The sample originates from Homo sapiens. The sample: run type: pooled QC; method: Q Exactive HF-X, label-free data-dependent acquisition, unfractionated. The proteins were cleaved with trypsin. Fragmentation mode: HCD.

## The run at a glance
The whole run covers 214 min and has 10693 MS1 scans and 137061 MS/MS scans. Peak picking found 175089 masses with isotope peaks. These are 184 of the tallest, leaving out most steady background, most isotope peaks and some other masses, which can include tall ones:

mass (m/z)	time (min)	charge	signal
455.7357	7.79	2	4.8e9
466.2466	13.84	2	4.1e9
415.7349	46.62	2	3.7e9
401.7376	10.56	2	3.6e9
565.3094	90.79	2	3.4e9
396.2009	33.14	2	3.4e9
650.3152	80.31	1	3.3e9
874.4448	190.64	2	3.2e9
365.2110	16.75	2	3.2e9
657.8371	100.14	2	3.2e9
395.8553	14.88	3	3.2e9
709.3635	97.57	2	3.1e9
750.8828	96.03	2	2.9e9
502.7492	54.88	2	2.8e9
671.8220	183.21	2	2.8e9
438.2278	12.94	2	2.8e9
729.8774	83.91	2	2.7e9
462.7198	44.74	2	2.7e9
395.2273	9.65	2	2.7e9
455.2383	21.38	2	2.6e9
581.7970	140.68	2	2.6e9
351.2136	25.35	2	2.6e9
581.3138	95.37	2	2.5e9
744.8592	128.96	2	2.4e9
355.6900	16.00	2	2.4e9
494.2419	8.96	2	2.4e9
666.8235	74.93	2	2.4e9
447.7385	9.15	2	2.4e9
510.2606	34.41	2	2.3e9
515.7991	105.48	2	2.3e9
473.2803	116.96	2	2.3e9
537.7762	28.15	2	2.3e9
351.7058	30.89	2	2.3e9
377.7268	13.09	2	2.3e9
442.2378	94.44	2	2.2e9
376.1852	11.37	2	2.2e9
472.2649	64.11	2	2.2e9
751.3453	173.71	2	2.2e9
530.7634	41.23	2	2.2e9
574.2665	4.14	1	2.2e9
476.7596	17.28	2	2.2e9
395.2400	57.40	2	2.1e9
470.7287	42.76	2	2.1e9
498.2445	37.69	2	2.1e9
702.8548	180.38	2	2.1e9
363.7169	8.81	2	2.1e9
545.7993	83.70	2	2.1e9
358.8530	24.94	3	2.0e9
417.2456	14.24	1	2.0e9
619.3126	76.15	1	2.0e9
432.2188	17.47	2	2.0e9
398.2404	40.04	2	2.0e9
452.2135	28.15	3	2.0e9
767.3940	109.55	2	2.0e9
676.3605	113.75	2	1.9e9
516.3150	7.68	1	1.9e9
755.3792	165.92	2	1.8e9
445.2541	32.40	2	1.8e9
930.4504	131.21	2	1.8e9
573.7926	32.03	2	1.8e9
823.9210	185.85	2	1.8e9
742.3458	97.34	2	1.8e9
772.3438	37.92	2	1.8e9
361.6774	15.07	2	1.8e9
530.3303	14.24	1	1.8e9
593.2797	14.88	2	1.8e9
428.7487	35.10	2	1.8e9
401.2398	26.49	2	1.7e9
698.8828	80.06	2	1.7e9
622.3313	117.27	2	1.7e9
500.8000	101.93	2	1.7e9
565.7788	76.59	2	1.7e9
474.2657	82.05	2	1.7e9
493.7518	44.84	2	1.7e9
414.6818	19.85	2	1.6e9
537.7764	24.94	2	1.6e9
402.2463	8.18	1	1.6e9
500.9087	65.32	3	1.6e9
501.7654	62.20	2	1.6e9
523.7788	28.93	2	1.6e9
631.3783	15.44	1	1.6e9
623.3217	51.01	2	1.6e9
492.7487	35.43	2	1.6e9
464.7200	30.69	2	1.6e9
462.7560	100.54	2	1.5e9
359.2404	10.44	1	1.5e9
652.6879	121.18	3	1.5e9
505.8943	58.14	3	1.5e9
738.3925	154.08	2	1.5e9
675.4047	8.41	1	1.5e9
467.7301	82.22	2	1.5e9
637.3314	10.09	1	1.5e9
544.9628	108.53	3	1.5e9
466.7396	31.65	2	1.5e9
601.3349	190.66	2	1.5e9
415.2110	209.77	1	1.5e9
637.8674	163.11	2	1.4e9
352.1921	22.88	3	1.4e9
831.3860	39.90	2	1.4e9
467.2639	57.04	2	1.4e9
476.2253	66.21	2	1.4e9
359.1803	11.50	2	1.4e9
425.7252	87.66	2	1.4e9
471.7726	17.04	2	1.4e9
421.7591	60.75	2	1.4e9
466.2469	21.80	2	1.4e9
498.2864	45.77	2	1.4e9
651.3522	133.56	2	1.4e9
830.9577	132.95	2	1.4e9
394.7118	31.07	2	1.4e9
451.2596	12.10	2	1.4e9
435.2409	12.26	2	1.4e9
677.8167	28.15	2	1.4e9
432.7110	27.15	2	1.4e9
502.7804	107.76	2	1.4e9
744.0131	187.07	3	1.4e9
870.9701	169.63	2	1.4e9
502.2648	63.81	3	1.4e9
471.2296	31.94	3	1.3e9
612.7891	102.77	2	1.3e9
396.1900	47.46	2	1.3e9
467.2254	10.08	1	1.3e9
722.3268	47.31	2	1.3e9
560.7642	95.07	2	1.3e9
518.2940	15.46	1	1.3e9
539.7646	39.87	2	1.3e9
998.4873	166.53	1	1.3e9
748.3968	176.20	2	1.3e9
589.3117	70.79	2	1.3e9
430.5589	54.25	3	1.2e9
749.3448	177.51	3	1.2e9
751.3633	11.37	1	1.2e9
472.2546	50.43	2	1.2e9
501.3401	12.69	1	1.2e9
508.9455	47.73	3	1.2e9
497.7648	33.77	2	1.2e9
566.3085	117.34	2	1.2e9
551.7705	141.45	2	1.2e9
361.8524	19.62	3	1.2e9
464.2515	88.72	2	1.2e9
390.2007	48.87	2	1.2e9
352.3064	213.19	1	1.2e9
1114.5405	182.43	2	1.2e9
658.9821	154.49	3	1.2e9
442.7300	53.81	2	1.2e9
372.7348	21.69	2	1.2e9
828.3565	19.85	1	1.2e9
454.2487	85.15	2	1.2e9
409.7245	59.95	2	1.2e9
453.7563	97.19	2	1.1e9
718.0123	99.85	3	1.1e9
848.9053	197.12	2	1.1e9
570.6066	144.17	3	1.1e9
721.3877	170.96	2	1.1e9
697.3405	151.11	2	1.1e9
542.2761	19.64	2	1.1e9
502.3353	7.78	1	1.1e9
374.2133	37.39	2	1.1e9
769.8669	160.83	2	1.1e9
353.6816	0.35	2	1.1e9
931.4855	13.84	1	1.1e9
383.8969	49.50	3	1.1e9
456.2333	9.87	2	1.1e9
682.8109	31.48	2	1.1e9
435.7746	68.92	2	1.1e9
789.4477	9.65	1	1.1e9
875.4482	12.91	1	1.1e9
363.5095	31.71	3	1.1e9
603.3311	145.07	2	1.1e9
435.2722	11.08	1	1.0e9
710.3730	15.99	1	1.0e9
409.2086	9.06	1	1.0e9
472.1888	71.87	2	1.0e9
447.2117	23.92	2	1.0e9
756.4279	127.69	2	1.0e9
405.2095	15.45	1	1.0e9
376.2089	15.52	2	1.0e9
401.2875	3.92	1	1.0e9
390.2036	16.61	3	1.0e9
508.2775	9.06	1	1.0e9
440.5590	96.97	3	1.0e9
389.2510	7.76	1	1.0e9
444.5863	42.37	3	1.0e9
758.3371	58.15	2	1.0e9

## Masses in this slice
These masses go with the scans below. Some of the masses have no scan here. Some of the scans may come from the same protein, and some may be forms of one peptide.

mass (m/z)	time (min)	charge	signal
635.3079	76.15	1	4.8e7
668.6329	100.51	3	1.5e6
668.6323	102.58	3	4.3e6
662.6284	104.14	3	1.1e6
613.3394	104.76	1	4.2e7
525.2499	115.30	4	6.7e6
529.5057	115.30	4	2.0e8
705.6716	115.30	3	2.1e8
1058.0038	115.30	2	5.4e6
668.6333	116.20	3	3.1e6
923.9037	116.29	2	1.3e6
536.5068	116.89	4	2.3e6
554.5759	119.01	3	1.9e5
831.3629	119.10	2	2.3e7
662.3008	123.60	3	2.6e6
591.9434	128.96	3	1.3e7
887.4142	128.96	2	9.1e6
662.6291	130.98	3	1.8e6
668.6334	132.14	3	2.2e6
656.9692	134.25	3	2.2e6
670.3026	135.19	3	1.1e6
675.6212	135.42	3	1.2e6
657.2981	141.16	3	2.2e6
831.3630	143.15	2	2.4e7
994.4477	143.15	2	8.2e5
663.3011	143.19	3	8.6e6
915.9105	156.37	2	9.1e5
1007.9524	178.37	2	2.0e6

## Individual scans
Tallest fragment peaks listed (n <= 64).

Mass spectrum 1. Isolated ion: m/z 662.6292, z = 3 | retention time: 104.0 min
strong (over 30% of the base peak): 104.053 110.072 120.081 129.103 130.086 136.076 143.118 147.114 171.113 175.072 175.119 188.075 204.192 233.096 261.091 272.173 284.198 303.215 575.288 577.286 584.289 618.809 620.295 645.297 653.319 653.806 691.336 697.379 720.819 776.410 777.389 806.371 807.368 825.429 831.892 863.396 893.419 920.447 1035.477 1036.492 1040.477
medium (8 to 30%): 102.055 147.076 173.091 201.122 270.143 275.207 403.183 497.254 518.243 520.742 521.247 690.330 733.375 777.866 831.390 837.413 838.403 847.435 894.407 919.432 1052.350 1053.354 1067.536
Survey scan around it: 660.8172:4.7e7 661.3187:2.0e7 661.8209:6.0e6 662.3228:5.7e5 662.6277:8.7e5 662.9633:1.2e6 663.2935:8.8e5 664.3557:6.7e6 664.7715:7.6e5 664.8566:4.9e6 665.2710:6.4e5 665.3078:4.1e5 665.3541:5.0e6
Peak labels:
175.119,y1 +R
497.254,y4 +HAN
584.289,y5 +S
697.379,y6 +L
825.429,y7 +Q
720.819,y12++
863.396,y15++ +GDL
261.091,b2 +ME
233.096,a2
102.055,immonium E
104.053,immonium M
110.072,immonium H
Proposed peptides:
#1 MEGDLN[Ammonia-loss]EM[Oxidation]EIQLSHANR (prob. 35%)
#2 something unlisted (prob. 65%)

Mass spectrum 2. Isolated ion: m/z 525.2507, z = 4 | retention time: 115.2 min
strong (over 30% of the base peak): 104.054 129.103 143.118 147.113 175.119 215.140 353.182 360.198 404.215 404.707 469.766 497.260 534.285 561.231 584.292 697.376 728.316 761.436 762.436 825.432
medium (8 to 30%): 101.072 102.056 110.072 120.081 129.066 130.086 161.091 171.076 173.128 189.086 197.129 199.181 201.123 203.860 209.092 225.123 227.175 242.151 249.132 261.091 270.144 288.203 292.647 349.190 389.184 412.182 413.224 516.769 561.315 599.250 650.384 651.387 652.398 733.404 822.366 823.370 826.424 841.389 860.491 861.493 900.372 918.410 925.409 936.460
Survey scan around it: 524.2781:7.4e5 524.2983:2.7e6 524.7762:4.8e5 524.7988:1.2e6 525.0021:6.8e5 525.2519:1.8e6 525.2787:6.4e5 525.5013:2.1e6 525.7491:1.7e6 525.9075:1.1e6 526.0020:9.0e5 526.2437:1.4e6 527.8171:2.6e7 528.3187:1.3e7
Peak labels:
175.119,y1 +R
360.198,y3 +AN
497.260,y4 +H
249.132,y4++
584.292,y5 +S
292.647,y5++
697.376,y6 +L
349.190,y6++
825.432,y7 +Q
413.224,y7++
469.766,y8++ +I
534.285,y9++ +E
389.184,b3 +KME
561.231,b5 +GD
900.372,b8 +LN[Ammonia-loss]E
404.215,y7-H2O++
404.707,y7-NH3++
173.128,LS-CO internal
201.123,LS internal
242.151,IQ internal
261.091,ME internal
101.072,immonium Q
102.056,immonium E
104.054,immonium M
110.072,immonium H
Proposed peptides:
#1 KMEGDLN[Ammonia-loss]EMEIQLSHANR (prob. 70%)
#2 something unlisted (prob. 30%)

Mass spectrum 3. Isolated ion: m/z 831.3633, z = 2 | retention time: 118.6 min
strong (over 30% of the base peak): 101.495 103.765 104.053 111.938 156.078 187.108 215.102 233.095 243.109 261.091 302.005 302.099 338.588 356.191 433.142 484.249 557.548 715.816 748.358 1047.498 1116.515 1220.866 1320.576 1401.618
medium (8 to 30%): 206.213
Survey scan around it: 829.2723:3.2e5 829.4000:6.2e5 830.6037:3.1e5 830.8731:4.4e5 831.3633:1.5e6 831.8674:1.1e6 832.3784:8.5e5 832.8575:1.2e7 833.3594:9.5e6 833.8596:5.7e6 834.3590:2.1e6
Peak labels:
156.078,y1 +H
243.109,y2 +S
356.191,y3 +L
484.249,y4 +Q
1116.515,y9
1401.618,y12 +GDL
261.091,b2 +ME
433.142,b4 +GD
233.095,a2
302.099,EGD internal
104.053,immonium M
Proposed peptides:
#1 MEGDLNEM[Oxidation]EIQLSH (prob. 99%)

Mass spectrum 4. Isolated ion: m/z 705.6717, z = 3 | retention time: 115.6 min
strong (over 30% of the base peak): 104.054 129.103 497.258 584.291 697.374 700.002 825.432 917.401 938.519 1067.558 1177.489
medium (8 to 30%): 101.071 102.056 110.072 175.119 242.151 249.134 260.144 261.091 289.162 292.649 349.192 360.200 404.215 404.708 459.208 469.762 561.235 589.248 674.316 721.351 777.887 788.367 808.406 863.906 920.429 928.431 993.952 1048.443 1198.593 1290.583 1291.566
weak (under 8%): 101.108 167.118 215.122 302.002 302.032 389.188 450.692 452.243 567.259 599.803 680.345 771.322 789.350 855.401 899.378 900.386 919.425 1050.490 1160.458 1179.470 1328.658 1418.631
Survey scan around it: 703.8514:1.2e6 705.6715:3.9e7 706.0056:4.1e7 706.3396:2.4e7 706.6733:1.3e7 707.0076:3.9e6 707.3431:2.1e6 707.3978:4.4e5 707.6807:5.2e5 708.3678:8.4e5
Peak labels:
175.119,y1 +R
289.162,y2 +N
360.200,y3 +A
497.258,y4 +H
249.134,y4++
584.291,y5 +S
292.649,y5++
697.374,y6 +L
349.192,y6++
825.432,y7 +Q
938.519,y8 +I
469.762,y8++
1067.558,y9 +E
1198.593,y10 +M
599.803,y10++
721.351,y12++ +NE
777.887,y13++ +L
863.906,y15++ +GD
928.431,y16++ +E
993.952,y17++ +M
260.144,b2 +KM
389.188,b3 +E
561.235,b5 +GD
674.316,b6 +L
788.367,b7 +N
917.401,b8 +E
459.208,b8++
1048.443,b9 +M
1177.489,b10 +E
589.248,b10++
1290.583,b11 +I
1418.631,b12 +Q
567.259,y5-NH3
680.345,y6-NH3
808.406,y7-NH3
404.215,y7-H2O++
404.708,y7-NH3++
855.401,y15-NH3++
919.425,y16-H2O++
900.386,b8-NH3
450.692,b8-NH3++
1160.458,b10-NH3
101.108,a1
700.002,precursor-NH3+++
242.151,IQ internal
261.091,ME internal
101.071,immonium Q
102.056,immonium E
104.054,immonium M
110.072,immonium H
Proposed peptides:
#1 KMEGDLNEMEIQLSHANR (prob. 99%)

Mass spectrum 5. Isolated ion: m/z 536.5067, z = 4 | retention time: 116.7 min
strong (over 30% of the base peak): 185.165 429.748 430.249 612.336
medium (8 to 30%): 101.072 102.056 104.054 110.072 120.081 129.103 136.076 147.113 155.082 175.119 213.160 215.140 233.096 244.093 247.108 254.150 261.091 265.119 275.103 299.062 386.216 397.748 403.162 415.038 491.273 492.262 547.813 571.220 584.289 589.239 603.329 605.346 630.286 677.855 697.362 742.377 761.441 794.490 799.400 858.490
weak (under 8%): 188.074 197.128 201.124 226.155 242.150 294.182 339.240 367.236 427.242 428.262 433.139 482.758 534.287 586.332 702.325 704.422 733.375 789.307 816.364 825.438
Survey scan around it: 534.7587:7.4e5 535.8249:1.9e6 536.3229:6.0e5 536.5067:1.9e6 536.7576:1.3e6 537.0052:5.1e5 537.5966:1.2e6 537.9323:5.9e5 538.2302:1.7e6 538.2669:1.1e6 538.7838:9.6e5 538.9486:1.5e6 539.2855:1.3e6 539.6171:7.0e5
Peak labels: no ion series assigned
Proposed peptides: no reliable match

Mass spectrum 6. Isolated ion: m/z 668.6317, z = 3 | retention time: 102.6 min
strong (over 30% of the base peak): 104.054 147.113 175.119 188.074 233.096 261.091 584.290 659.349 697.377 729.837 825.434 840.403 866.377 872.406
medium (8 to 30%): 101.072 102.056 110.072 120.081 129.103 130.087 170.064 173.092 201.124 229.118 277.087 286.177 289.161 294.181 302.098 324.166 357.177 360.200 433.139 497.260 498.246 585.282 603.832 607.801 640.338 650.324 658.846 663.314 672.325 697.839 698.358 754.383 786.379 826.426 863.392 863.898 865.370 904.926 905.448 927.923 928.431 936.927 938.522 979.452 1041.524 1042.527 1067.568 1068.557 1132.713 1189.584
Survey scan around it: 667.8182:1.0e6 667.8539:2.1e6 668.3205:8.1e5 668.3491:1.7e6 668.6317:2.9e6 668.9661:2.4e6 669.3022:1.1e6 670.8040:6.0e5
Relative to scan 4, this peptide measures about 111.12 Da lighter. The peaks in common include that scan's y2, y3, y4, y5, y6, y7, y8 and y9.
Peak labels:
175.119,y1 +R
289.161,y2 +N
360.200,y3 +A
497.260,y4 +H
584.290,y5 +S
697.377,y6 +L
825.434,y7 +Q
938.522,y8 +I
1067.568,y9 +E
607.801,y10++ +M[Oxidation]
672.325,y11++ +E
729.837,y12++ +N[Deamidated]
786.379,y13++ +L
872.406,y15++ +GD
936.927,y16++ +E
261.091,b2 +ME
433.139,b4 +GD
663.314,y11-H2O++
697.839,y12-CH4SO++
754.383,y13-CH4SO++
840.403,y15-CH4SO++
863.392,y15-H2O++
863.898,y15-NH3++
904.926,y16-CH4SO++
927.923,y16-H2O++
233.096,a2
201.124,LS internal
229.118,DL internal
277.087,EM[Oxidation] internal
302.098,EGD internal
101.072,immonium Q
102.056,immonium E
104.054,immonium M
110.072,immonium H
928.431,y16-H2O++ isotope
Proposed peptides:
#1 MEGDLN[Deamidated]EM[Oxidation]EIQLSHANR (prob. 99%)

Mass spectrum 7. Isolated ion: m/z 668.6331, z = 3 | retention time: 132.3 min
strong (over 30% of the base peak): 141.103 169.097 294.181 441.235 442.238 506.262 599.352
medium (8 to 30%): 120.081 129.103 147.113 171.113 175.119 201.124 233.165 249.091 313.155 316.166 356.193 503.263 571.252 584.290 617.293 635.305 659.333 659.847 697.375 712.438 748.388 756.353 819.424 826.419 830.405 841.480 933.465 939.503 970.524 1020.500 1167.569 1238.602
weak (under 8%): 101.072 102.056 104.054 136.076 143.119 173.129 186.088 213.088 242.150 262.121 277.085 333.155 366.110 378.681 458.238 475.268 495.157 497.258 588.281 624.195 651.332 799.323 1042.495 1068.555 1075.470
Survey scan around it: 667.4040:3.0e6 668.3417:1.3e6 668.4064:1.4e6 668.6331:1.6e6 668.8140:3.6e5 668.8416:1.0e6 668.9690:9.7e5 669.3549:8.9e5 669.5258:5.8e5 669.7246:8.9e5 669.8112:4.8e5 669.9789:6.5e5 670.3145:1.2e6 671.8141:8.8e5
Same precursor as scan 6, but 30 min later. A modification may sit on another residue here, which would move the fragments between the two sites. Shared peaks include that scan's y1, y4, y5 and y6.
Peak labels:
175.119,y1 +R
497.258,y4 +HAN
584.290,y5 +S
697.375,y6 +L
826.419,y7 +Q[Deamidated]
939.503,y8 +I
277.085,b2 +M[Oxidation]E
213.088,b2-CH4SO
249.091,a2
102.056,immonium E
104.054,immonium M
Proposed peptides:
#1 M[Oxidation]EGDLNEMEIQ[Deamidated]LSHANR (prob. 70%)
#2 MEGDLNEM[Oxidation]EIQ[Deamidated]LSHANR (prob. 20%)

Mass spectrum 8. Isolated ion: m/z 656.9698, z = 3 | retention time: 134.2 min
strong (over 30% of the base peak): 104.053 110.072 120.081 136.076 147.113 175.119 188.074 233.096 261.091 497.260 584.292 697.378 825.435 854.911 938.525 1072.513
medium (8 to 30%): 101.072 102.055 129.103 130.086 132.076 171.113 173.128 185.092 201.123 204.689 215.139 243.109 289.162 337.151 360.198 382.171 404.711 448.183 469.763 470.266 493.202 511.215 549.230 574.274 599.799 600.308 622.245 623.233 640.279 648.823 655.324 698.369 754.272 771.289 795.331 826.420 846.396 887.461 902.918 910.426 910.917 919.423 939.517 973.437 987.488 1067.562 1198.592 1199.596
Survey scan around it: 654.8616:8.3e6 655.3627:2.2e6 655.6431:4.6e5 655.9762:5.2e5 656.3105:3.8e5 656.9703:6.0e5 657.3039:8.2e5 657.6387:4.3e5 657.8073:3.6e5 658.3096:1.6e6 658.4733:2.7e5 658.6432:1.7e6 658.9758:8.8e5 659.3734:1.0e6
Compared with scan 4, this peptide measures about 146.11 Da lighter. Shared peaks include scan 4's y5, y6, y7, y8, y8++, y9, y10 and y10++. Moved by the same mass: scan 4's b8 to 771.289 (b7 here).
Peak labels:
175.119,y1 +R
289.162,y2 +N
360.198,y3 +A
497.260,y4 +H
584.292,y5 +S
697.378,y6 +L
825.435,y7 +Q
938.525,y8 +I
469.763,y8++
1067.562,y9 +E
1198.592,y10 +M
599.799,y10++
655.324,y11++ +E[Dehydrated]
854.911,y15++
919.423,y16++ +E
261.091,b2 +ME
771.289,b7
404.711,y7-NH3++
846.396,y15-NH3++
910.426,y16-H2O++
910.917,y16-NH3++
754.272,b7-NH3
233.096,a2
173.128,LS-CO internal
201.123,LS internal
101.072,immonium Q
102.055,immonium E
104.053,immonium M
110.072,immonium H
1199.596,y10 isotope
Proposed peptides:
#1 MEGDLNE[Dehydrated]MEIQLSHANR (prob. 65%)
#2 MEGD[Dehydrated]LNEMEIQLSHANR (prob. 25%)

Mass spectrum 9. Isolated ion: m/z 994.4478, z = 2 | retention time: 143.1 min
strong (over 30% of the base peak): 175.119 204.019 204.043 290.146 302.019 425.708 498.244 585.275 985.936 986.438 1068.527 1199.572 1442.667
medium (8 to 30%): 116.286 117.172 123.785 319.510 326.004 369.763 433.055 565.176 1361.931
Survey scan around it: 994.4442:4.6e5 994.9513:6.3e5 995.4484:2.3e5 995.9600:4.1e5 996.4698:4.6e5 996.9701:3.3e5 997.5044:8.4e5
Peak labels:
175.119,y1 +R
290.146,y2 +N[Deamidated]
498.244,y4 +HA
585.275,y5 +S
1199.572,y10
1442.667,y12 +NE
985.936,precursor-NH3++
986.438,precursor-NH3++ isotope
Proposed peptides:
#1 MEGDLNEMEIQLSHAN[Deamidated]R (prob. 90%)

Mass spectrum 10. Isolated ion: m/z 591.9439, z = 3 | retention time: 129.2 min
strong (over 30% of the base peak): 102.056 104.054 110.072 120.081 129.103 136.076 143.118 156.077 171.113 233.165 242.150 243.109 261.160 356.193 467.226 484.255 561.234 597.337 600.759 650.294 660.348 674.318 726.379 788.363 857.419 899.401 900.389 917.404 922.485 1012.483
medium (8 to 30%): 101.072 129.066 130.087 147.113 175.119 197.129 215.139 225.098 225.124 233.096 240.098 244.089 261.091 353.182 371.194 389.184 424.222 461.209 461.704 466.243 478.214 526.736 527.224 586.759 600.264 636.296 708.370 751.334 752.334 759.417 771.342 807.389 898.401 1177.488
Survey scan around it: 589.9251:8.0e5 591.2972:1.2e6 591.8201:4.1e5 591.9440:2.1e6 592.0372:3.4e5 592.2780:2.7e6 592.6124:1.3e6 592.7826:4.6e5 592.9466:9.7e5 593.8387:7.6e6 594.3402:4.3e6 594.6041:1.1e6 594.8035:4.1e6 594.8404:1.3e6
Relative to scan 4, this peptide measures about 341.18 Da lighter. Shared peaks include that scan's b3, b5, b6, b7, b8 and b10. Shifted by that mass: that scan's y4 to 156.077 (y1 here), y5 to 243.109 (y2 here), y6 to 356.193 (y3 here), y7 to 484.255 (y4 here), y8 to 597.337 (y5 here).
Peak labels:
156.077,y1 +H
243.109,y2 +S
356.193,y3 +L
484.255,y4 +Q
597.337,y5 +I
726.379,y6 +E
857.419,y7 +M
389.184,b3 +KME
561.234,b5 +GD
674.318,b6 +L
788.363,b7 +N
917.404,b8 +E
1177.488,b10 +ME
225.098,y2-H2O
466.243,y4-H2O
467.226,y4-NH3
708.370,y6-H2O
771.342,b7-NH3
899.401,b8-H2O
233.096,ME-CO internal
242.150,IQ internal
261.091,ME internal
353.182,EIQ-H2O internal
371.194,EIQ internal
101.072,immonium Q
102.056,immonium E
104.054,immonium M
110.072,immonium H
Proposed peptides:
#1 KMEGDLNEMEIQLSH (prob. 99%)

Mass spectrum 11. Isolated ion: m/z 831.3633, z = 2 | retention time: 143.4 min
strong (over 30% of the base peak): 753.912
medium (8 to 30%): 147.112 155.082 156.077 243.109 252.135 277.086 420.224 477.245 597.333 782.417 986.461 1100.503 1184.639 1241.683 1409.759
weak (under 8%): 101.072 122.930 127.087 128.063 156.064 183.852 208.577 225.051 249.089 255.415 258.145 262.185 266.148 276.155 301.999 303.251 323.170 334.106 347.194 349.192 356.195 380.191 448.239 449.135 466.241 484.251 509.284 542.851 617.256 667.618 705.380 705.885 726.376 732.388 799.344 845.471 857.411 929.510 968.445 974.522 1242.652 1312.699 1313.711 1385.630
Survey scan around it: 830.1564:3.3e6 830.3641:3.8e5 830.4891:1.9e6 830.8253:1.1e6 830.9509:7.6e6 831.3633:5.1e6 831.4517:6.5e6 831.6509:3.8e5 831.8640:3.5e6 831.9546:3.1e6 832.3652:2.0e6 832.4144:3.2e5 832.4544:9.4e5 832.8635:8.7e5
Same precursor as scan 3, but 25 min later. A modification may sit on another residue here, which would move the fragments between the two sites. Shared peaks include scan 3's y1, y2, y3 and y4.
Peak labels:
156.077,y1 +H
243.109,y2 +S
356.195,y3 +L
484.251,y4 +Q
597.333,y5 +I
726.376,y6 +E
857.411,y7 +M
986.461,y8 +E
1100.503,y9 +N
1385.630,y12 +GDL
277.086,b2 +M[Oxidation]E
334.106,b3 +G
449.135,b4 +D
466.241,y4-H2O
968.445,y8-H2O
249.089,a2
101.072,immonium Q
Proposed peptides:
#1 M[Oxidation]EGDLNEMEIQLSH (prob. 99%)

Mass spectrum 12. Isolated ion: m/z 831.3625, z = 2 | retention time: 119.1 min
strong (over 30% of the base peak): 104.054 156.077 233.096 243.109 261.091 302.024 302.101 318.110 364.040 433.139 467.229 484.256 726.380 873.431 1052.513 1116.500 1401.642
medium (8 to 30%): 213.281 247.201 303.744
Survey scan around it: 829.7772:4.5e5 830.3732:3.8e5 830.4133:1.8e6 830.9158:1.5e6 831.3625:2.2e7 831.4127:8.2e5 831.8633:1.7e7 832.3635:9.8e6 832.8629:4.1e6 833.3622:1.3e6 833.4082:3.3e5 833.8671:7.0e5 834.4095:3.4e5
The same precursor as scan 3. Shared peaks include scan 3's b2, b4, y1, y2, y4, y9 and y12.
Peak labels:
156.077,y1 +H
243.109,y2 +S
484.256,y4 +QL
726.380,y6 +EI
873.431,y7 +M[Oxidation]
1116.500,y9 +NE
1401.642,y12 +GDL
261.091,b2 +ME
318.110,b3 +G
433.139,b4 +D
467.229,y4-NH3
233.096,a2
302.101,EGD internal
104.054,immonium M
Proposed peptides:
#1 MEGDLNEM[Oxidation]EIQLSH (prob. 99%)

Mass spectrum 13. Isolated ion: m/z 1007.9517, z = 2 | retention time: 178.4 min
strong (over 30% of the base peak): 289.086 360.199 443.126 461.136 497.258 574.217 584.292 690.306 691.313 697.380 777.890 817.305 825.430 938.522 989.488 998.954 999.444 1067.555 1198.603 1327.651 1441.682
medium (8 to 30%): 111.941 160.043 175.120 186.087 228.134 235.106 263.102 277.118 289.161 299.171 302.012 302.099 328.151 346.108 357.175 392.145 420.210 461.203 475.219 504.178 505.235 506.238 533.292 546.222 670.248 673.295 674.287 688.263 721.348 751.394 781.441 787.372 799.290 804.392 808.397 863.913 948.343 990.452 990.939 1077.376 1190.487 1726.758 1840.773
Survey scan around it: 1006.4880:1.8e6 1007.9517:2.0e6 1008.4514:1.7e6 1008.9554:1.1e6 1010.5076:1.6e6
Compared with scan 4, this peptide measures about 100.10 Da lighter. Recurring here: that scan's y6, y7, y8, y9, y10, y12++, y13++ and y15++. Shifted by that mass: that scan's b2 to 160.043 (b1 here), b3 to 289.086 (b2 here), b5 to 461.136 (b4 here), b6 to 574.217 (b5 here), b7 to 688.263 (b6 here).
Peak labels:
175.120,y1 +R
289.161,y2 +N
360.199,y3 +A
497.258,y4 +H
584.292,y5 +S
697.380,y6 +L
825.430,y7 +Q
938.522,y8 +I
1067.555,y9 +E
1198.603,y10 +M
1327.651,y11 +E
1441.682,y12 +N
721.348,y12++
777.890,y13++ +L
863.913,y15++ +GD
160.043,b1 +[Formyl]-M
289.086,b2 +E
346.108,b3 +G
461.136,b4 +D
574.217,b5 +L
688.263,b6 +N
817.305,b7 +E
948.343,b8 +M
1077.376,b9 +E
1190.487,b10 +I
1726.758,b15
1840.773,b16 +N
808.397,y7-NH3
443.126,b4-H2O
670.248,b6-H2O
799.290,b7-H2O
546.222,a5
998.954,precursor-H2O++
999.444,precursor-NH3++
186.087,AN internal
228.134,LN internal
302.099,EGD internal
504.178,NEME internal
Proposed peptides:
#1 [Formyl]-MEGDLNEMEIQLSHANR (prob. 85%)
#2 something unlisted (prob. 15%)

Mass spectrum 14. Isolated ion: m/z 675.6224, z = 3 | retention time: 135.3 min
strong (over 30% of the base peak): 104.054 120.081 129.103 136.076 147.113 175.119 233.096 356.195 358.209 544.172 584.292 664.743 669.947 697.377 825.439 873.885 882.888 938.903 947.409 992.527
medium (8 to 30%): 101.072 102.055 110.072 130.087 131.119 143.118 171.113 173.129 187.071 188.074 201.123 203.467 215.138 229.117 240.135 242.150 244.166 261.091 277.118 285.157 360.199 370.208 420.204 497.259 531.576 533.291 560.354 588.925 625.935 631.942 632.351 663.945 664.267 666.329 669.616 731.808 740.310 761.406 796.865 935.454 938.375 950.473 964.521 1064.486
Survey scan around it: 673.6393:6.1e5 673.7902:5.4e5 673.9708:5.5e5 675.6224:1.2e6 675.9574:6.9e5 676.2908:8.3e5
Compared with scan 13, this peptide measures about 9.96 Da heavier. The peaks in common include scan 13's y1, y3, y4, y5, y6 and y7.
Peak labels:
175.119,y1 +R
360.199,y3 +AN
497.259,y4 +H
584.292,y5 +S
697.377,y6 +L
825.439,y7 +Q
796.865,y13++
882.888,y15++ +GD
588.925,y15+++
947.409,y16++ +E
631.942,y16+++
261.091,b2 +ME
731.808,y12-NH3++
873.885,y15-H2O++
938.903,y16-NH3++
233.096,a2
669.616,precursor-H2O+++
669.947,precursor-NH3+++
173.129,LS-CO internal
187.071,EG internal
201.123,LS internal
229.117,DL internal
242.150,IQ internal
101.072,immonium Q
102.055,immonium E
104.054,immonium M
110.072,immonium H
Proposed peptides:
#1 MEGDLNEMEIQLSHANR and a calcium ion in place of two protons (+37.947 Da), position not fixed by the fragments (prob. 90%)

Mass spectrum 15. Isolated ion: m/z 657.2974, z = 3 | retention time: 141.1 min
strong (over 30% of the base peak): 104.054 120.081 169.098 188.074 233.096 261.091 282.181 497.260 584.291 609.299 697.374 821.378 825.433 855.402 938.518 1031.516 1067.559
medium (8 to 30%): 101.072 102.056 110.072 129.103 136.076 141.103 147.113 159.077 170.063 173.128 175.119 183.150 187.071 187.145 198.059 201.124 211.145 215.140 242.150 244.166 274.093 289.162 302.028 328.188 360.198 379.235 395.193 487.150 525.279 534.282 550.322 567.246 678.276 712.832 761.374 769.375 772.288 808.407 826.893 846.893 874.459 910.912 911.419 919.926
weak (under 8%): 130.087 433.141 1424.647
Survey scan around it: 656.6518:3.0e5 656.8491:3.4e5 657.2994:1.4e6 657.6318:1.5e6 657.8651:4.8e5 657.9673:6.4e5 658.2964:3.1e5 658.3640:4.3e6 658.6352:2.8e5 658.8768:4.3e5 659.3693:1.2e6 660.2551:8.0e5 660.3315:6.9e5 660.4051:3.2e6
Compared with scan 13, this peptide measures about 45.02 Da lighter. Shared peaks include scan 13's y2, y3, y4, y5, y6, y7, y8 and y9. Moved by the same mass: scan 13's b7 to 772.288.
Peak labels:
175.119,y1 +R
289.162,y2 +N
360.198,y3 +A
497.260,y4 +H
584.291,y5 +S
697.374,y6 +L
825.433,y7 +Q
938.518,y8 +I
1067.559,y9 +E
534.282,y9++
1424.647,y12 +N[Ammonia-loss]EM
712.832,y12++
769.375,y13++ +L
826.893,y14++ +D
855.402,y15++ +G
919.926,y16++ +E
261.091,b2 +ME
433.141,b4 +GD
772.288,b7 +LN[Ammonia-loss]E
808.407,y7-NH3
525.279,y9-H2O++
846.893,y15-NH3++
910.912,y16-H2O++
911.419,y16-NH3++
233.096,a2
159.077,EG-CO internal
173.128,LS-CO internal
187.071,EG internal
201.124,LS internal
242.150,IQ internal
487.150,N[Ammonia-loss]EME internal
101.072,immonium Q
102.056,immonium E
104.054,immonium M
110.072,immonium H
Proposed peptides:
#1 MEGDLN[Ammonia-loss]EMEIQLSHANR (prob. 70%)
#2 something unlisted (prob. 30%)

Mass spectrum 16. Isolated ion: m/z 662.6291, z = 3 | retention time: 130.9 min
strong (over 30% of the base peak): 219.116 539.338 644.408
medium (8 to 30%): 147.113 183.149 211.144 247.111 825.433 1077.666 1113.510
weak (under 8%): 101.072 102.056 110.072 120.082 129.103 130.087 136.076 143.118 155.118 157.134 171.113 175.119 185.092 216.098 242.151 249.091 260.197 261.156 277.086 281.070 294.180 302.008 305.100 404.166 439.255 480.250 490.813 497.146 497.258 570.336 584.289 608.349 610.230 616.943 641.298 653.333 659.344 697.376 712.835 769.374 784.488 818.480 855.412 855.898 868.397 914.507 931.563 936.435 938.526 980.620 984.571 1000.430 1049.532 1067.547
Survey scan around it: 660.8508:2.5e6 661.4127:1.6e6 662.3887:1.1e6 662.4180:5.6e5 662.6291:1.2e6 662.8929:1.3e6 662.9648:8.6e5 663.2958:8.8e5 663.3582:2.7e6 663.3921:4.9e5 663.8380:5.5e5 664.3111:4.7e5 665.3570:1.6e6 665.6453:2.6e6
Peak labels:
175.119,y1 +R
497.258,y4 +HAN
584.289,y5 +S
697.376,y6 +L
825.433,y7 +Q
938.526,y8 +I
1067.547,y9 +E
712.835,y12++ +N[Ammonia-loss]EM
769.374,y13++ +L
277.086,b2 +M[Oxidation]E
249.091,a2
641.298,precursor-CH4SO+++
101.072,immonium Q
102.056,immonium E
110.072,immonium H
Proposed peptides:
#1 M[Oxidation]EGDLN[Ammonia-loss]EMEIQLSHANR (prob. 35%)
#2 something unlisted (prob. 65%)

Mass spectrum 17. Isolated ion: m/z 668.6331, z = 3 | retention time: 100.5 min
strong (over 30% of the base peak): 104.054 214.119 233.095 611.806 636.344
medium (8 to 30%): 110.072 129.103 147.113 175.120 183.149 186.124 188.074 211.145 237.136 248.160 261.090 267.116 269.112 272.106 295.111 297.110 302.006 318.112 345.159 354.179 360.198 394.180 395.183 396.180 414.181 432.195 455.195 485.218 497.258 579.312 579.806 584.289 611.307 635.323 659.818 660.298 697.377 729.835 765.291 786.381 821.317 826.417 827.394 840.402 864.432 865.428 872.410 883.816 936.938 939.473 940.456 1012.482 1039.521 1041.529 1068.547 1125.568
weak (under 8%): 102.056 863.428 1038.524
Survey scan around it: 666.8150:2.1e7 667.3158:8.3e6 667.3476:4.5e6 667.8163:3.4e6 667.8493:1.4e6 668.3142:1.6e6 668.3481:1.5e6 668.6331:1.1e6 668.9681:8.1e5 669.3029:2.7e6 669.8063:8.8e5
Same precursor as scan 6, but 2 min earlier. A modification may sit on another residue here, which would move the fragments between the two sites. Recurring here: that scan's y3, y4, y5, y6, y12++, y13++, y15++ and y16++.
Peak labels:
175.120,y1 +R
360.198,y3 +AN
497.258,y4 +H
584.289,y5 +S
697.377,y6 +L
826.417,y7 +Q[Deamidated]
1068.547,y9 +EI
729.835,y12++ +NEM[Oxidation]
786.381,y13++ +L
872.410,y15++ +GD
936.938,y16++ +E
261.090,b2 +ME
318.112,b3 +G
840.402,y15-CH4SO++
233.095,a2
102.056,immonium E
104.054,immonium M
110.072,immonium H
Proposed peptides:
#1 MEGDLNEM[Oxidation]EIQ[Deamidated]LSHANR (prob. 98%)

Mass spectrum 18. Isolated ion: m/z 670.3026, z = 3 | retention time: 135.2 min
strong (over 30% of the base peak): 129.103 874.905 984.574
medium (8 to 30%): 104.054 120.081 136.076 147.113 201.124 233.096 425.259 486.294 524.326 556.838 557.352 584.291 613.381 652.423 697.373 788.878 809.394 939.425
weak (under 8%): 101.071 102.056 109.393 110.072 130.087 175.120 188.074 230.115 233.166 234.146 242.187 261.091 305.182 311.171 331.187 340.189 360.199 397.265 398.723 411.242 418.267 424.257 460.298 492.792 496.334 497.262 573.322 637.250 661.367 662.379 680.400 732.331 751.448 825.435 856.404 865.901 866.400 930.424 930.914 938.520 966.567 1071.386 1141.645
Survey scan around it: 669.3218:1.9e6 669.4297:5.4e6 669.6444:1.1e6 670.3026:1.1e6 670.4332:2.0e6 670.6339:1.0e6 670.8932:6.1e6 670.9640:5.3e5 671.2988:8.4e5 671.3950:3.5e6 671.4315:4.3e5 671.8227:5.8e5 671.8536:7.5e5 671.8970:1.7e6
Relative to scan 13, this peptide measures about 6.00 Da lighter. Recurring here: that scan's y1, y3, y4, y5, y6, y7 and y8. Shifted by that mass: scan 13's b9 to 1071.386.
Peak labels:
175.120,y1 +R
360.199,y3 +AN
497.262,y4 +H
584.291,y5 +S
697.373,y6 +L
825.435,y7 +Q
938.520,y8 +I
732.331,y12++
788.878,y13++ +L
874.905,y15++ +GD
939.425,y16++ +E
261.091,b2 +ME
1071.386,b9
340.189,y6-H2O++
865.901,y15-H2O++
866.400,y15-NH3++
930.424,y16-H2O++
930.914,y16-NH3++
233.096,a2
101.071,immonium Q
102.056,immonium E
104.054,immonium M
110.072,immonium H
Proposed peptides:
#1 MEGDLNEMEIQLSHANR with a sodium ion in place of a proton (+21.982 Da) (unlocalised) (prob. 90%)

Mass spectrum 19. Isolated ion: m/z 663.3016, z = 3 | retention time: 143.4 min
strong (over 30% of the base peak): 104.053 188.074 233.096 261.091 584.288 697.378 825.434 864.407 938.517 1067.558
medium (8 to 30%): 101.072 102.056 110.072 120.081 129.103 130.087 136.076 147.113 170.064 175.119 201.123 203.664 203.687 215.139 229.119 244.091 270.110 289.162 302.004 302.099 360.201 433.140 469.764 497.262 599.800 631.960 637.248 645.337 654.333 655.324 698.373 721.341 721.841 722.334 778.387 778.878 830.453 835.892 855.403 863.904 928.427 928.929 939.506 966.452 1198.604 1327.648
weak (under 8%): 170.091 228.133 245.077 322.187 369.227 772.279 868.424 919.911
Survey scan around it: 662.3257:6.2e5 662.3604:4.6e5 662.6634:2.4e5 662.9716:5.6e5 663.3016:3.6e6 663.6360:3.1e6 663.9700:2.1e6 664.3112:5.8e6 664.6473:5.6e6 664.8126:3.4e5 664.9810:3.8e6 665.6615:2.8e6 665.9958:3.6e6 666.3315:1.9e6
Against scan 6, the neutral mass is about 15.99 Da lighter. Shared peaks include scan 6's y2, y3, y4, y5, y6, y7, y8 and y9. Shifted by that mass, divided by the ion's charge: that scan's y10++ to 599.800, y12++ to 721.841, y13++ to 778.387, y15++ to 864.407, y16++ to 928.929.
Peak labels:
175.119,y1 +R
289.162,y2 +N
360.201,y3 +A
497.262,y4 +H
584.288,y5 +S
697.378,y6 +L
825.434,y7 +Q
938.517,y8 +I
469.764,y8++
1067.558,y9 +E
1198.604,y10 +M
599.800,y10++
1327.648,y11 +E
721.841,y12++ +N[Deamidated]
778.387,y13++ +L
835.892,y14++ +D
864.407,y15++ +G
928.929,y16++ +E
261.091,b2 +ME
433.140,b4 +GD
655.324,y11-H2O++
855.403,y15-H2O++
919.911,y16-H2O++
772.279,b7-H2O
233.096,a2
201.123,LS internal
229.119,DL internal
245.077,N[Deamidated]E internal
302.099,EGD internal
101.072,immonium Q
102.056,immonium E
104.053,immonium M
110.072,immonium H
Proposed peptides:
#1 MEGDLN[Deamidated]EMEIQLSHANR (prob. 98%)

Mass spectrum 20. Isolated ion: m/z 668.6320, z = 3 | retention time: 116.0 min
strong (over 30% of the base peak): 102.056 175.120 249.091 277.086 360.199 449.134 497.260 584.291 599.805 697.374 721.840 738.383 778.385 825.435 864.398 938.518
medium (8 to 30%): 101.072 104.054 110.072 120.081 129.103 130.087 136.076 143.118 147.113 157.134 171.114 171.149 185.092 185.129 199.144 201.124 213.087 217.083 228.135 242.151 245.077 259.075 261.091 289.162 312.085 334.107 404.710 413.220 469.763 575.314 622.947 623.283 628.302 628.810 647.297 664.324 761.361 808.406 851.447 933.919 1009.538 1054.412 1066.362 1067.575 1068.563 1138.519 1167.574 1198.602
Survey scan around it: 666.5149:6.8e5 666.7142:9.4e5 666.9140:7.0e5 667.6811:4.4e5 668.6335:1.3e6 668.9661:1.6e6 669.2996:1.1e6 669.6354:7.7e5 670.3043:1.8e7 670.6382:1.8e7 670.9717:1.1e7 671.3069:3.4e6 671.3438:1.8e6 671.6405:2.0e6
Same precursor as scan 6, but 13 min later. A modification may sit on another residue here, which would move the fragments between the two sites. The peaks in common include that scan's y1, y2, y3, y4, y5, y6, y7 and y8.
Peak labels:
175.120,y1 +R
289.162,y2 +N
360.199,y3 +A
497.260,y4 +H
584.291,y5 +S
697.374,y6 +L
825.435,y7 +Q
413.220,y7++
938.518,y8 +I
469.763,y8++
1198.602,y10 +ME
599.805,y10++
664.324,y11++ +E
721.840,y12++ +N[Deamidated]
778.385,y13++ +L
864.398,y15++ +GD
277.086,b2 +M[Oxidation]E
334.107,b3 +G
449.134,b4 +D
808.406,y7-NH3
404.710,y7-NH3++
213.087,b2-CH4SO
259.075,b2-H2O
249.091,a2
647.297,precursor-CH4SO+++
201.124,LS internal
217.083,N[Deamidated]E-CO internal
242.151,IQ internal
245.077,N[Deamidated]E internal
261.091,EM internal
101.072,immonium Q
102.056,immonium E
104.054,immonium M
110.072,immonium H
Proposed peptides:
#1 M[Oxidation]EGDLN[Deamidated]EMEIQLSHANR (prob. 99%)

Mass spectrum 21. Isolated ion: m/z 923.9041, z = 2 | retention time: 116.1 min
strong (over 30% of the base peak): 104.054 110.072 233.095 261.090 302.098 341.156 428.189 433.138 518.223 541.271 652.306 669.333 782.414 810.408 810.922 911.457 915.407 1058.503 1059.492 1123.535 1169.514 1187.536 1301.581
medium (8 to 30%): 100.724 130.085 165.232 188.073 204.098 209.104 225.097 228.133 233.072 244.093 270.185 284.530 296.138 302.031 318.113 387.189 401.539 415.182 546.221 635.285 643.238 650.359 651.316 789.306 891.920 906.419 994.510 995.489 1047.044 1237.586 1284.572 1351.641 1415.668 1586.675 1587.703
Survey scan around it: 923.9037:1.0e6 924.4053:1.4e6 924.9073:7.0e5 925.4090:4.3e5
Compared with scan 3, this peptide measures about 185.08 Da heavier. Recurring here: that scan's b2 and b4. Shifted by that mass: scan 3's y1 to 341.156 (y3 here), y2 to 428.189 (y4 here), y3 to 541.271 (y5 here), y4 to 669.333 (y6 here), y9 to 1301.581 (y11 here).
Peak labels:
204.098,y2 +AN
341.156,y3 +H
428.189,y4 +S
541.271,y5 +L
669.333,y6 +Q
782.414,y7 +I
911.457,y8 +E
1058.503,y9 +M[Oxidation]
1187.536,y10 +E
1301.581,y11 +N
261.090,b2 +ME
318.113,b3 +G
433.138,b4 +D
546.221,b5 +L
789.306,b7 +NE
651.316,y6-H2O
652.306,y6-NH3
1123.535,y10-CH4SO
1169.514,y10-H2O
1237.586,y11-CH4SO
643.238,b6-NH3
233.095,a2
209.104,HA internal
225.097,SH internal
228.133,LN internal
244.093,NE internal
302.098,EGD internal
415.182,EGDL internal
104.054,immonium M
110.072,immonium H
Proposed peptides:
#1 MEGDLNEM[Oxidation]EIQLSHAN (prob. 99%)

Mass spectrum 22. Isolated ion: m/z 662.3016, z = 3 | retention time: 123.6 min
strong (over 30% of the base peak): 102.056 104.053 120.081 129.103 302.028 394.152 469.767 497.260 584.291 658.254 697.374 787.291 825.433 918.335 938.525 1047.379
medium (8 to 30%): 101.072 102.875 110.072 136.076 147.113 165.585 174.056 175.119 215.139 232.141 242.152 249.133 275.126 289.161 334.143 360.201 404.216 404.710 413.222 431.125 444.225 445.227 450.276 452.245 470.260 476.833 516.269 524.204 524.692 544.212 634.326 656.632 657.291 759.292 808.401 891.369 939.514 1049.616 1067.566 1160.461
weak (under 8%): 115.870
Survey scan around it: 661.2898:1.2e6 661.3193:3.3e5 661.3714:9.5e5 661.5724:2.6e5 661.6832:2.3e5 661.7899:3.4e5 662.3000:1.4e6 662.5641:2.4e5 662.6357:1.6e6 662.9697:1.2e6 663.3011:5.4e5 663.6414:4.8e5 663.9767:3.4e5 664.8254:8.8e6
Compared with scan 6, this peptide measures about 18.99 Da lighter. Shared peaks include scan 6's y2, y3, y4, y5, y6, y7, y8 and y9.
Peak labels:
175.119,y1 +R
289.161,y2 +N
360.201,y3 +A
497.260,y4 +H
249.133,y4++
584.291,y5 +S
697.374,y6 +L
825.433,y7 +Q
413.222,y7++
938.525,y8 +I
469.767,y8++
1067.566,y9 +E
431.125,b4
544.212,b5 +L
658.254,b6 +N
787.291,b7 +E
918.335,b8 +M
1047.379,b9 +E
1160.461,b10 +I
808.401,y7-NH3
404.216,y7-H2O++
404.710,y7-NH3++
656.632,precursor-NH3+++
242.152,IQ internal
101.072,immonium Q
102.056,immonium E
104.053,immonium M
110.072,immonium H
Proposed peptides:
#1 M[Oxidation]EGD[Dehydrated]LNEMEIQLSHANR (prob. 60%)
#2 M[Oxidation]E[Dehydrated]GDLNEMEIQLSHANR (prob. 25%)
#3 something unlisted (prob. 15%)

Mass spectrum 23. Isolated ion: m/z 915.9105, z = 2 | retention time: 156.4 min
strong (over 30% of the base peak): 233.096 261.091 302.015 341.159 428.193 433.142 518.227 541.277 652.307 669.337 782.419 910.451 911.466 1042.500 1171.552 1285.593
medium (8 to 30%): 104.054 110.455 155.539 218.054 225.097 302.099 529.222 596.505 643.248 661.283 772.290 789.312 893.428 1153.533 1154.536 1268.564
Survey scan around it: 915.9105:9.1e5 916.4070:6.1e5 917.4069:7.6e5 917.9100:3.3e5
Relative to scan 21, the neutral mass is about 15.99 Da lighter. Shared peaks include scan 21's b4, b7, y3, y4, y5, y6, y7 and y8. Shifted by that mass: scan 21's y9 to 1042.500, y10 to 1171.552, y11 to 1285.593.
Peak labels:
341.159,y3 +HAN
428.193,y4 +S
541.277,y5 +L
669.337,y6 +Q
782.419,y7 +I
911.466,y8 +E
1042.500,y9 +M
1171.552,y10 +E
1285.593,y11 +N
261.091,b2 +ME
433.142,b4 +GD
789.312,b7 +LNE
652.307,y6-NH3
1153.533,y10-H2O
1268.564,y11-NH3
643.248,b6-NH3
772.290,b7-NH3
233.096,a2
302.099,EGD internal
104.054,immonium M
1154.536,y10-H2O isotope
Proposed peptides:
#1 MEGDLNEMEIQLSHAN (prob. 90%)

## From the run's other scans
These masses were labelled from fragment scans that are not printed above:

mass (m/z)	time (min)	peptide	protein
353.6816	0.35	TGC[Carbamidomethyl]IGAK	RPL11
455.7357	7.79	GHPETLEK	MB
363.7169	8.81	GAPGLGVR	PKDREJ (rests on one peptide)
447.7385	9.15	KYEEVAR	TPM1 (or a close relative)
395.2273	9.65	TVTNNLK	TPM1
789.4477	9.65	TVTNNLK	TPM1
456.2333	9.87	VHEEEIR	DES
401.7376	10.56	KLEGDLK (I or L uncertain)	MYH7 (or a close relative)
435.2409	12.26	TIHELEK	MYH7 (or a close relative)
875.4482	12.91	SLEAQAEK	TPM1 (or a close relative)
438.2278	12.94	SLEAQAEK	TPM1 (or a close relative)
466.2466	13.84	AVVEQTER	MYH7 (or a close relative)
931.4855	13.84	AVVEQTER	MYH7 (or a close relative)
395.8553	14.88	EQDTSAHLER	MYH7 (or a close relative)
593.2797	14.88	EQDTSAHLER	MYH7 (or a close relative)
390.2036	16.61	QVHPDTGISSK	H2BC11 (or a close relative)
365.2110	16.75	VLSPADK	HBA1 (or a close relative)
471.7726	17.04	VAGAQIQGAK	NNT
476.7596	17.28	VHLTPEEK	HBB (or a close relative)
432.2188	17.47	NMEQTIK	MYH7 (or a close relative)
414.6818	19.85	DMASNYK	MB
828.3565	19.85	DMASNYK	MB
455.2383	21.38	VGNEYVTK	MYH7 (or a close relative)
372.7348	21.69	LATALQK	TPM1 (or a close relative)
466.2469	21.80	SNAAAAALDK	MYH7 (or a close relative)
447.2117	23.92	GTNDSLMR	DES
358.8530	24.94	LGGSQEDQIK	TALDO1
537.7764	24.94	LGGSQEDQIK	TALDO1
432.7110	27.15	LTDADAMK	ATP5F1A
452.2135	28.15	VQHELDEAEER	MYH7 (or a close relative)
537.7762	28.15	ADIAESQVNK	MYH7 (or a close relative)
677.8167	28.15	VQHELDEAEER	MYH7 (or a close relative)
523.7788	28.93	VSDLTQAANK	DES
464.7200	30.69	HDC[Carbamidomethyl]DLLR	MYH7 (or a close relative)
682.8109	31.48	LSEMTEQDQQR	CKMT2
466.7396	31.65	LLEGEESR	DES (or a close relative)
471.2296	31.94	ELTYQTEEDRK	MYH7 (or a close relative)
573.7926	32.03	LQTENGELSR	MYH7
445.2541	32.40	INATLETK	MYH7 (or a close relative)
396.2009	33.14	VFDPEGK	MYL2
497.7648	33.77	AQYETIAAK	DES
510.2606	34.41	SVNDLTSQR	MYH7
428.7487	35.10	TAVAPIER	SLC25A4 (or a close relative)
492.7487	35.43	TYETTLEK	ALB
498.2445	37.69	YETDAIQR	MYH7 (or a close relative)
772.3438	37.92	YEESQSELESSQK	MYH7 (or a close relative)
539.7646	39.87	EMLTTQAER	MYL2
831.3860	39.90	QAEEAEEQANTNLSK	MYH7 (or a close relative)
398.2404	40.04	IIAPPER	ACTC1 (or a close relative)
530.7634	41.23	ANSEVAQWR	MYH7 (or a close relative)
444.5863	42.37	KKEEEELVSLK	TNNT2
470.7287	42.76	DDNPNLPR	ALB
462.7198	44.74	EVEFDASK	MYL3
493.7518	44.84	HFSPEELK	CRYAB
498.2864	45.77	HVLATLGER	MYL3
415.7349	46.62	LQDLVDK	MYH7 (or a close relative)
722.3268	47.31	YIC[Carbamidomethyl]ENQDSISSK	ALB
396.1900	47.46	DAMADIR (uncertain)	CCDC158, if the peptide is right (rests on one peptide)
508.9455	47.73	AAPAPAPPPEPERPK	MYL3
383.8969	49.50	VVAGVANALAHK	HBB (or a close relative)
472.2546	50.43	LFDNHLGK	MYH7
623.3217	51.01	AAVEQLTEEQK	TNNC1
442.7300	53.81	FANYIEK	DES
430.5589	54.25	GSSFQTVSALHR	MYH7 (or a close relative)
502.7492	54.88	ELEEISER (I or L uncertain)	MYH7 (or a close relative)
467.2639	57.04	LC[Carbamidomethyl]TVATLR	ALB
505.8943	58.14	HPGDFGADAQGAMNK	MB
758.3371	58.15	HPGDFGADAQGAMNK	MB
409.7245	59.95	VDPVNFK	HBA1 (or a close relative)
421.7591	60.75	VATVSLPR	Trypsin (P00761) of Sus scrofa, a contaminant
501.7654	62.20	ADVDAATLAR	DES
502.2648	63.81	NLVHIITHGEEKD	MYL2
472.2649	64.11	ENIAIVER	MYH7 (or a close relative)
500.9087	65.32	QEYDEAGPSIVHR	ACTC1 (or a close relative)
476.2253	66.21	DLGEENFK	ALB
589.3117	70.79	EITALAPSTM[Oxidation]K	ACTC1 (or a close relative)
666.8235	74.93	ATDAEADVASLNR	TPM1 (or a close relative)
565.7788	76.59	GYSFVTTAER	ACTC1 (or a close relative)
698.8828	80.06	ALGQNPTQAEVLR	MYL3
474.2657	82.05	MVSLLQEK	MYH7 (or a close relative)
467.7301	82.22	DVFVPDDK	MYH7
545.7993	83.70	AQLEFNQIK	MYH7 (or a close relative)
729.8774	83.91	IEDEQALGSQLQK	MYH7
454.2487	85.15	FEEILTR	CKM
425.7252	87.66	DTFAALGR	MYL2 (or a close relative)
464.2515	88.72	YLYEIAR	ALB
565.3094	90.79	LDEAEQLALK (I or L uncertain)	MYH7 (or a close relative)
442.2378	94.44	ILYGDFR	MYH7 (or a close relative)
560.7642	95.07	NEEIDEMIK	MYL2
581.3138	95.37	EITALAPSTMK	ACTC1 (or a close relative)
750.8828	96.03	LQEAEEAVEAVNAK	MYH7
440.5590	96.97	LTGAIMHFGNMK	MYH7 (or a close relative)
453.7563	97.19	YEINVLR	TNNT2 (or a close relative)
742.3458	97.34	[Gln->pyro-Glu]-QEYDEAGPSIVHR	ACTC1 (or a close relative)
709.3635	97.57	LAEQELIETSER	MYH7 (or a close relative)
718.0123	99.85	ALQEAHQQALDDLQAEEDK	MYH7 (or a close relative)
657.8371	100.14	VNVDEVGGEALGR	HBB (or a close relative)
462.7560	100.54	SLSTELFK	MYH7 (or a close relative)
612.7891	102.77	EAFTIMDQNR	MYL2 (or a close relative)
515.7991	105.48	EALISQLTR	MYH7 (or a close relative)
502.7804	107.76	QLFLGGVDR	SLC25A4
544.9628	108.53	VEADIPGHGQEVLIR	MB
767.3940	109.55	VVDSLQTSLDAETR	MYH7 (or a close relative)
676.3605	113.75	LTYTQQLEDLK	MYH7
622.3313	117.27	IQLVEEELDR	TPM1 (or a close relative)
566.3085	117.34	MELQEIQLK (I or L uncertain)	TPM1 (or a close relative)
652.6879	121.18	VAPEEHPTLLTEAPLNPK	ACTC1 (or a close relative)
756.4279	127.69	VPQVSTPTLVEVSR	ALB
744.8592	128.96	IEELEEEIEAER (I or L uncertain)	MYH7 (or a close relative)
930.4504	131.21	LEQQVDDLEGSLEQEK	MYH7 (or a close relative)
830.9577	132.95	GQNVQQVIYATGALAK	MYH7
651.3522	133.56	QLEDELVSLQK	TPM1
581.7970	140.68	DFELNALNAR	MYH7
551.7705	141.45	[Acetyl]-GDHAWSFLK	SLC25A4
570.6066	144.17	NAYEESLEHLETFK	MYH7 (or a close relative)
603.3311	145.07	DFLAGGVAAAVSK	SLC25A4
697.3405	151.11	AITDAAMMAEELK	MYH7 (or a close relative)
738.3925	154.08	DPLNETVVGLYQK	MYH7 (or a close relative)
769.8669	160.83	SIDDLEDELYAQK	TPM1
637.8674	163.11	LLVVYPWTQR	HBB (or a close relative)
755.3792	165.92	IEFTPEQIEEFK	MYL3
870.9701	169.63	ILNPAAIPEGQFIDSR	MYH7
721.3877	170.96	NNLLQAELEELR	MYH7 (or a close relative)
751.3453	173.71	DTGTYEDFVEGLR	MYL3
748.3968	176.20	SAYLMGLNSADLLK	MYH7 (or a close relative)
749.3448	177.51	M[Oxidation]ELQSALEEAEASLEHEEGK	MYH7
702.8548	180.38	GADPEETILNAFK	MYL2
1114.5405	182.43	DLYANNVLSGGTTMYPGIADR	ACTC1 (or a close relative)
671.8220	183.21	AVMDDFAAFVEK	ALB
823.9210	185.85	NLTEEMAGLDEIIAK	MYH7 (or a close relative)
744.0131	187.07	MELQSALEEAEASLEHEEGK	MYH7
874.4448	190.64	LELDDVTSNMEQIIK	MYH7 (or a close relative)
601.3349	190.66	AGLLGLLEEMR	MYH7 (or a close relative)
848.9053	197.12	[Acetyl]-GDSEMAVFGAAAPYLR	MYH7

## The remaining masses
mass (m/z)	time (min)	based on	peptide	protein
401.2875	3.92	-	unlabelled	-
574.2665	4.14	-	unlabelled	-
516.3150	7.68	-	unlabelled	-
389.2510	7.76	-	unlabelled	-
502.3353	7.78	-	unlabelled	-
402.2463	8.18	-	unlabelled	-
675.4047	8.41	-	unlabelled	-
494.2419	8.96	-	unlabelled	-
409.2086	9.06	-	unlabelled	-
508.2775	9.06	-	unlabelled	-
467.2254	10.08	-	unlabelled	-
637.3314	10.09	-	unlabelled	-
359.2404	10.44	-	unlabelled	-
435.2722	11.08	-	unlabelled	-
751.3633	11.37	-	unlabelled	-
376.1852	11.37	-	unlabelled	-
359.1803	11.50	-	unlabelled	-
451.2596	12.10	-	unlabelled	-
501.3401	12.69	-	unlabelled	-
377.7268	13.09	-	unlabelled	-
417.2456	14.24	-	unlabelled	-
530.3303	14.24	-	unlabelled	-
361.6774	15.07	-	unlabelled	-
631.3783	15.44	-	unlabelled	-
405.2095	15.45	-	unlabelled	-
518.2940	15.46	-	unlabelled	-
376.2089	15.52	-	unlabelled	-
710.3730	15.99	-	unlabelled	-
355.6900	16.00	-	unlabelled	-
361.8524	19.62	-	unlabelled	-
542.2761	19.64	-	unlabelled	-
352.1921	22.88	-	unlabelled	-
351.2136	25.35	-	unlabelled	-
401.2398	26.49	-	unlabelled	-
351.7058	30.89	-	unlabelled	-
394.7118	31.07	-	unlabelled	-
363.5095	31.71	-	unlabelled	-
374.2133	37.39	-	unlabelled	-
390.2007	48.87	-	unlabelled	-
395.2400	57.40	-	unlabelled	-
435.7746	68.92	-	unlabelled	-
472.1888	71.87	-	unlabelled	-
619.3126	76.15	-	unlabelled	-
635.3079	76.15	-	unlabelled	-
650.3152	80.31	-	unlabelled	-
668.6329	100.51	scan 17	MEGDLNEM[Oxidation]EIQ[Deamidated]LSHANR	MYH7 (or a close relative)
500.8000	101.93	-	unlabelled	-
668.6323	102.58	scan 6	MEGDLN[Deamidated]EM[Oxidation]EIQLSHANR	MYH7 (or a close relative)
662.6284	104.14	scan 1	MEGDLN[Ammonia-loss]EM[Oxidation]EIQLSHANR (only a guess)	MYH7 (or a close relative), if the peptide is right
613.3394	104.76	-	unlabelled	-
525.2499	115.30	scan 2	KMEGDLN[Ammonia-loss]EMEIQLSHANR (uncertain)	MYH7 (or a close relative), if the peptide is right
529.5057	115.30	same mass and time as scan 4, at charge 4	KMEGDLNEMEIQLSHANR	MYH7 (or a close relative)
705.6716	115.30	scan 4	KMEGDLNEMEIQLSHANR	MYH7 (or a close relative)
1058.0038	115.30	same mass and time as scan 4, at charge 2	KMEGDLNEMEIQLSHANR	MYH7 (or a close relative)
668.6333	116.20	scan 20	M[Oxidation]EGDLN[Deamidated]EMEIQLSHANR	MYH7 (or a close relative)
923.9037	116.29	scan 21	MEGDLNEM[Oxidation]EIQLSHAN	MYH7 (or a close relative)
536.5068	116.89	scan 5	unlabelled	-
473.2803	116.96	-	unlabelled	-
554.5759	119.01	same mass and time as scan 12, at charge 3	MEGDLNEM[Oxidation]EIQLSH	MYH7 (or a close relative)
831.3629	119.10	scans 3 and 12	MEGDLNEM[Oxidation]EIQLSH	MYH7 (or a close relative)
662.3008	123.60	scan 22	M[Oxidation]EGD[Dehydrated]LNEMEIQLSHANR (site uncertain)	MYH7 (or a close relative)
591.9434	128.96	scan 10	KMEGDLNEMEIQLSH	MYH7 (or a close relative)
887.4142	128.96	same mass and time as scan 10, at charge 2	KMEGDLNEMEIQLSH	MYH7 (or a close relative)
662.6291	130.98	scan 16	M[Oxidation]EGDLN[Ammonia-loss]EMEIQLSHANR (only a guess)	MYH7 (or a close relative), if the peptide is right
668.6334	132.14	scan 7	M[Oxidation]EGDLNEMEIQ[Deamidated]LSHANR (site uncertain)	MYH7 (or a close relative)
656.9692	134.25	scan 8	MEGDLNE[Dehydrated]MEIQLSHANR (site uncertain)	MYH7 (or a close relative)
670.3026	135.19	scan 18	MEGDLNEMEIQLSHANR with a sodium ion in place of a proton (+21.982 Da) (unlocalised)	MYH7 (or a close relative)
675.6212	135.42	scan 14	MEGDLNEMEIQLSHANR and a calcium ion in place of two protons (+37.947 Da), position not fixed by the fragments	MYH7 (or a close relative)
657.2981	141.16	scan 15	MEGDLN[Ammonia-loss]EMEIQLSHANR (uncertain)	MYH7 (or a close relative), if the peptide is right
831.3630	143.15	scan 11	M[Oxidation]EGDLNEMEIQLSH	MYH7 (or a close relative)
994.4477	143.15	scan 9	MEGDLNEMEIQLSHAN[Deamidated]R	MYH7 (or a close relative)
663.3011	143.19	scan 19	MEGDLN[Deamidated]EMEIQLSHANR	MYH7 (or a close relative)
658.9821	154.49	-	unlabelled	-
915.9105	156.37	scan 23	MEGDLNEMEIQLSHAN	MYH7 (or a close relative)
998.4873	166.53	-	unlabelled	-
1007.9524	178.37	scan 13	[Formyl]-MEGDLNEMEIQLSHANR	MYH7 (or a close relative)
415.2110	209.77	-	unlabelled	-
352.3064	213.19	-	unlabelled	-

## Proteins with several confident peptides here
- Scans 3, 4, 6, 7, 8, 9, 10, 11, 12, 13, 14, 17, 18, 19, 20, 21, 22 and 23: 5 peptides of Myosin-7 (MYH7, P12883). These scans cover residues 1617-1634 of its 1935 residues. Each could also come from a close relative. Scans 1, 2, 15 and 16 may belong here too.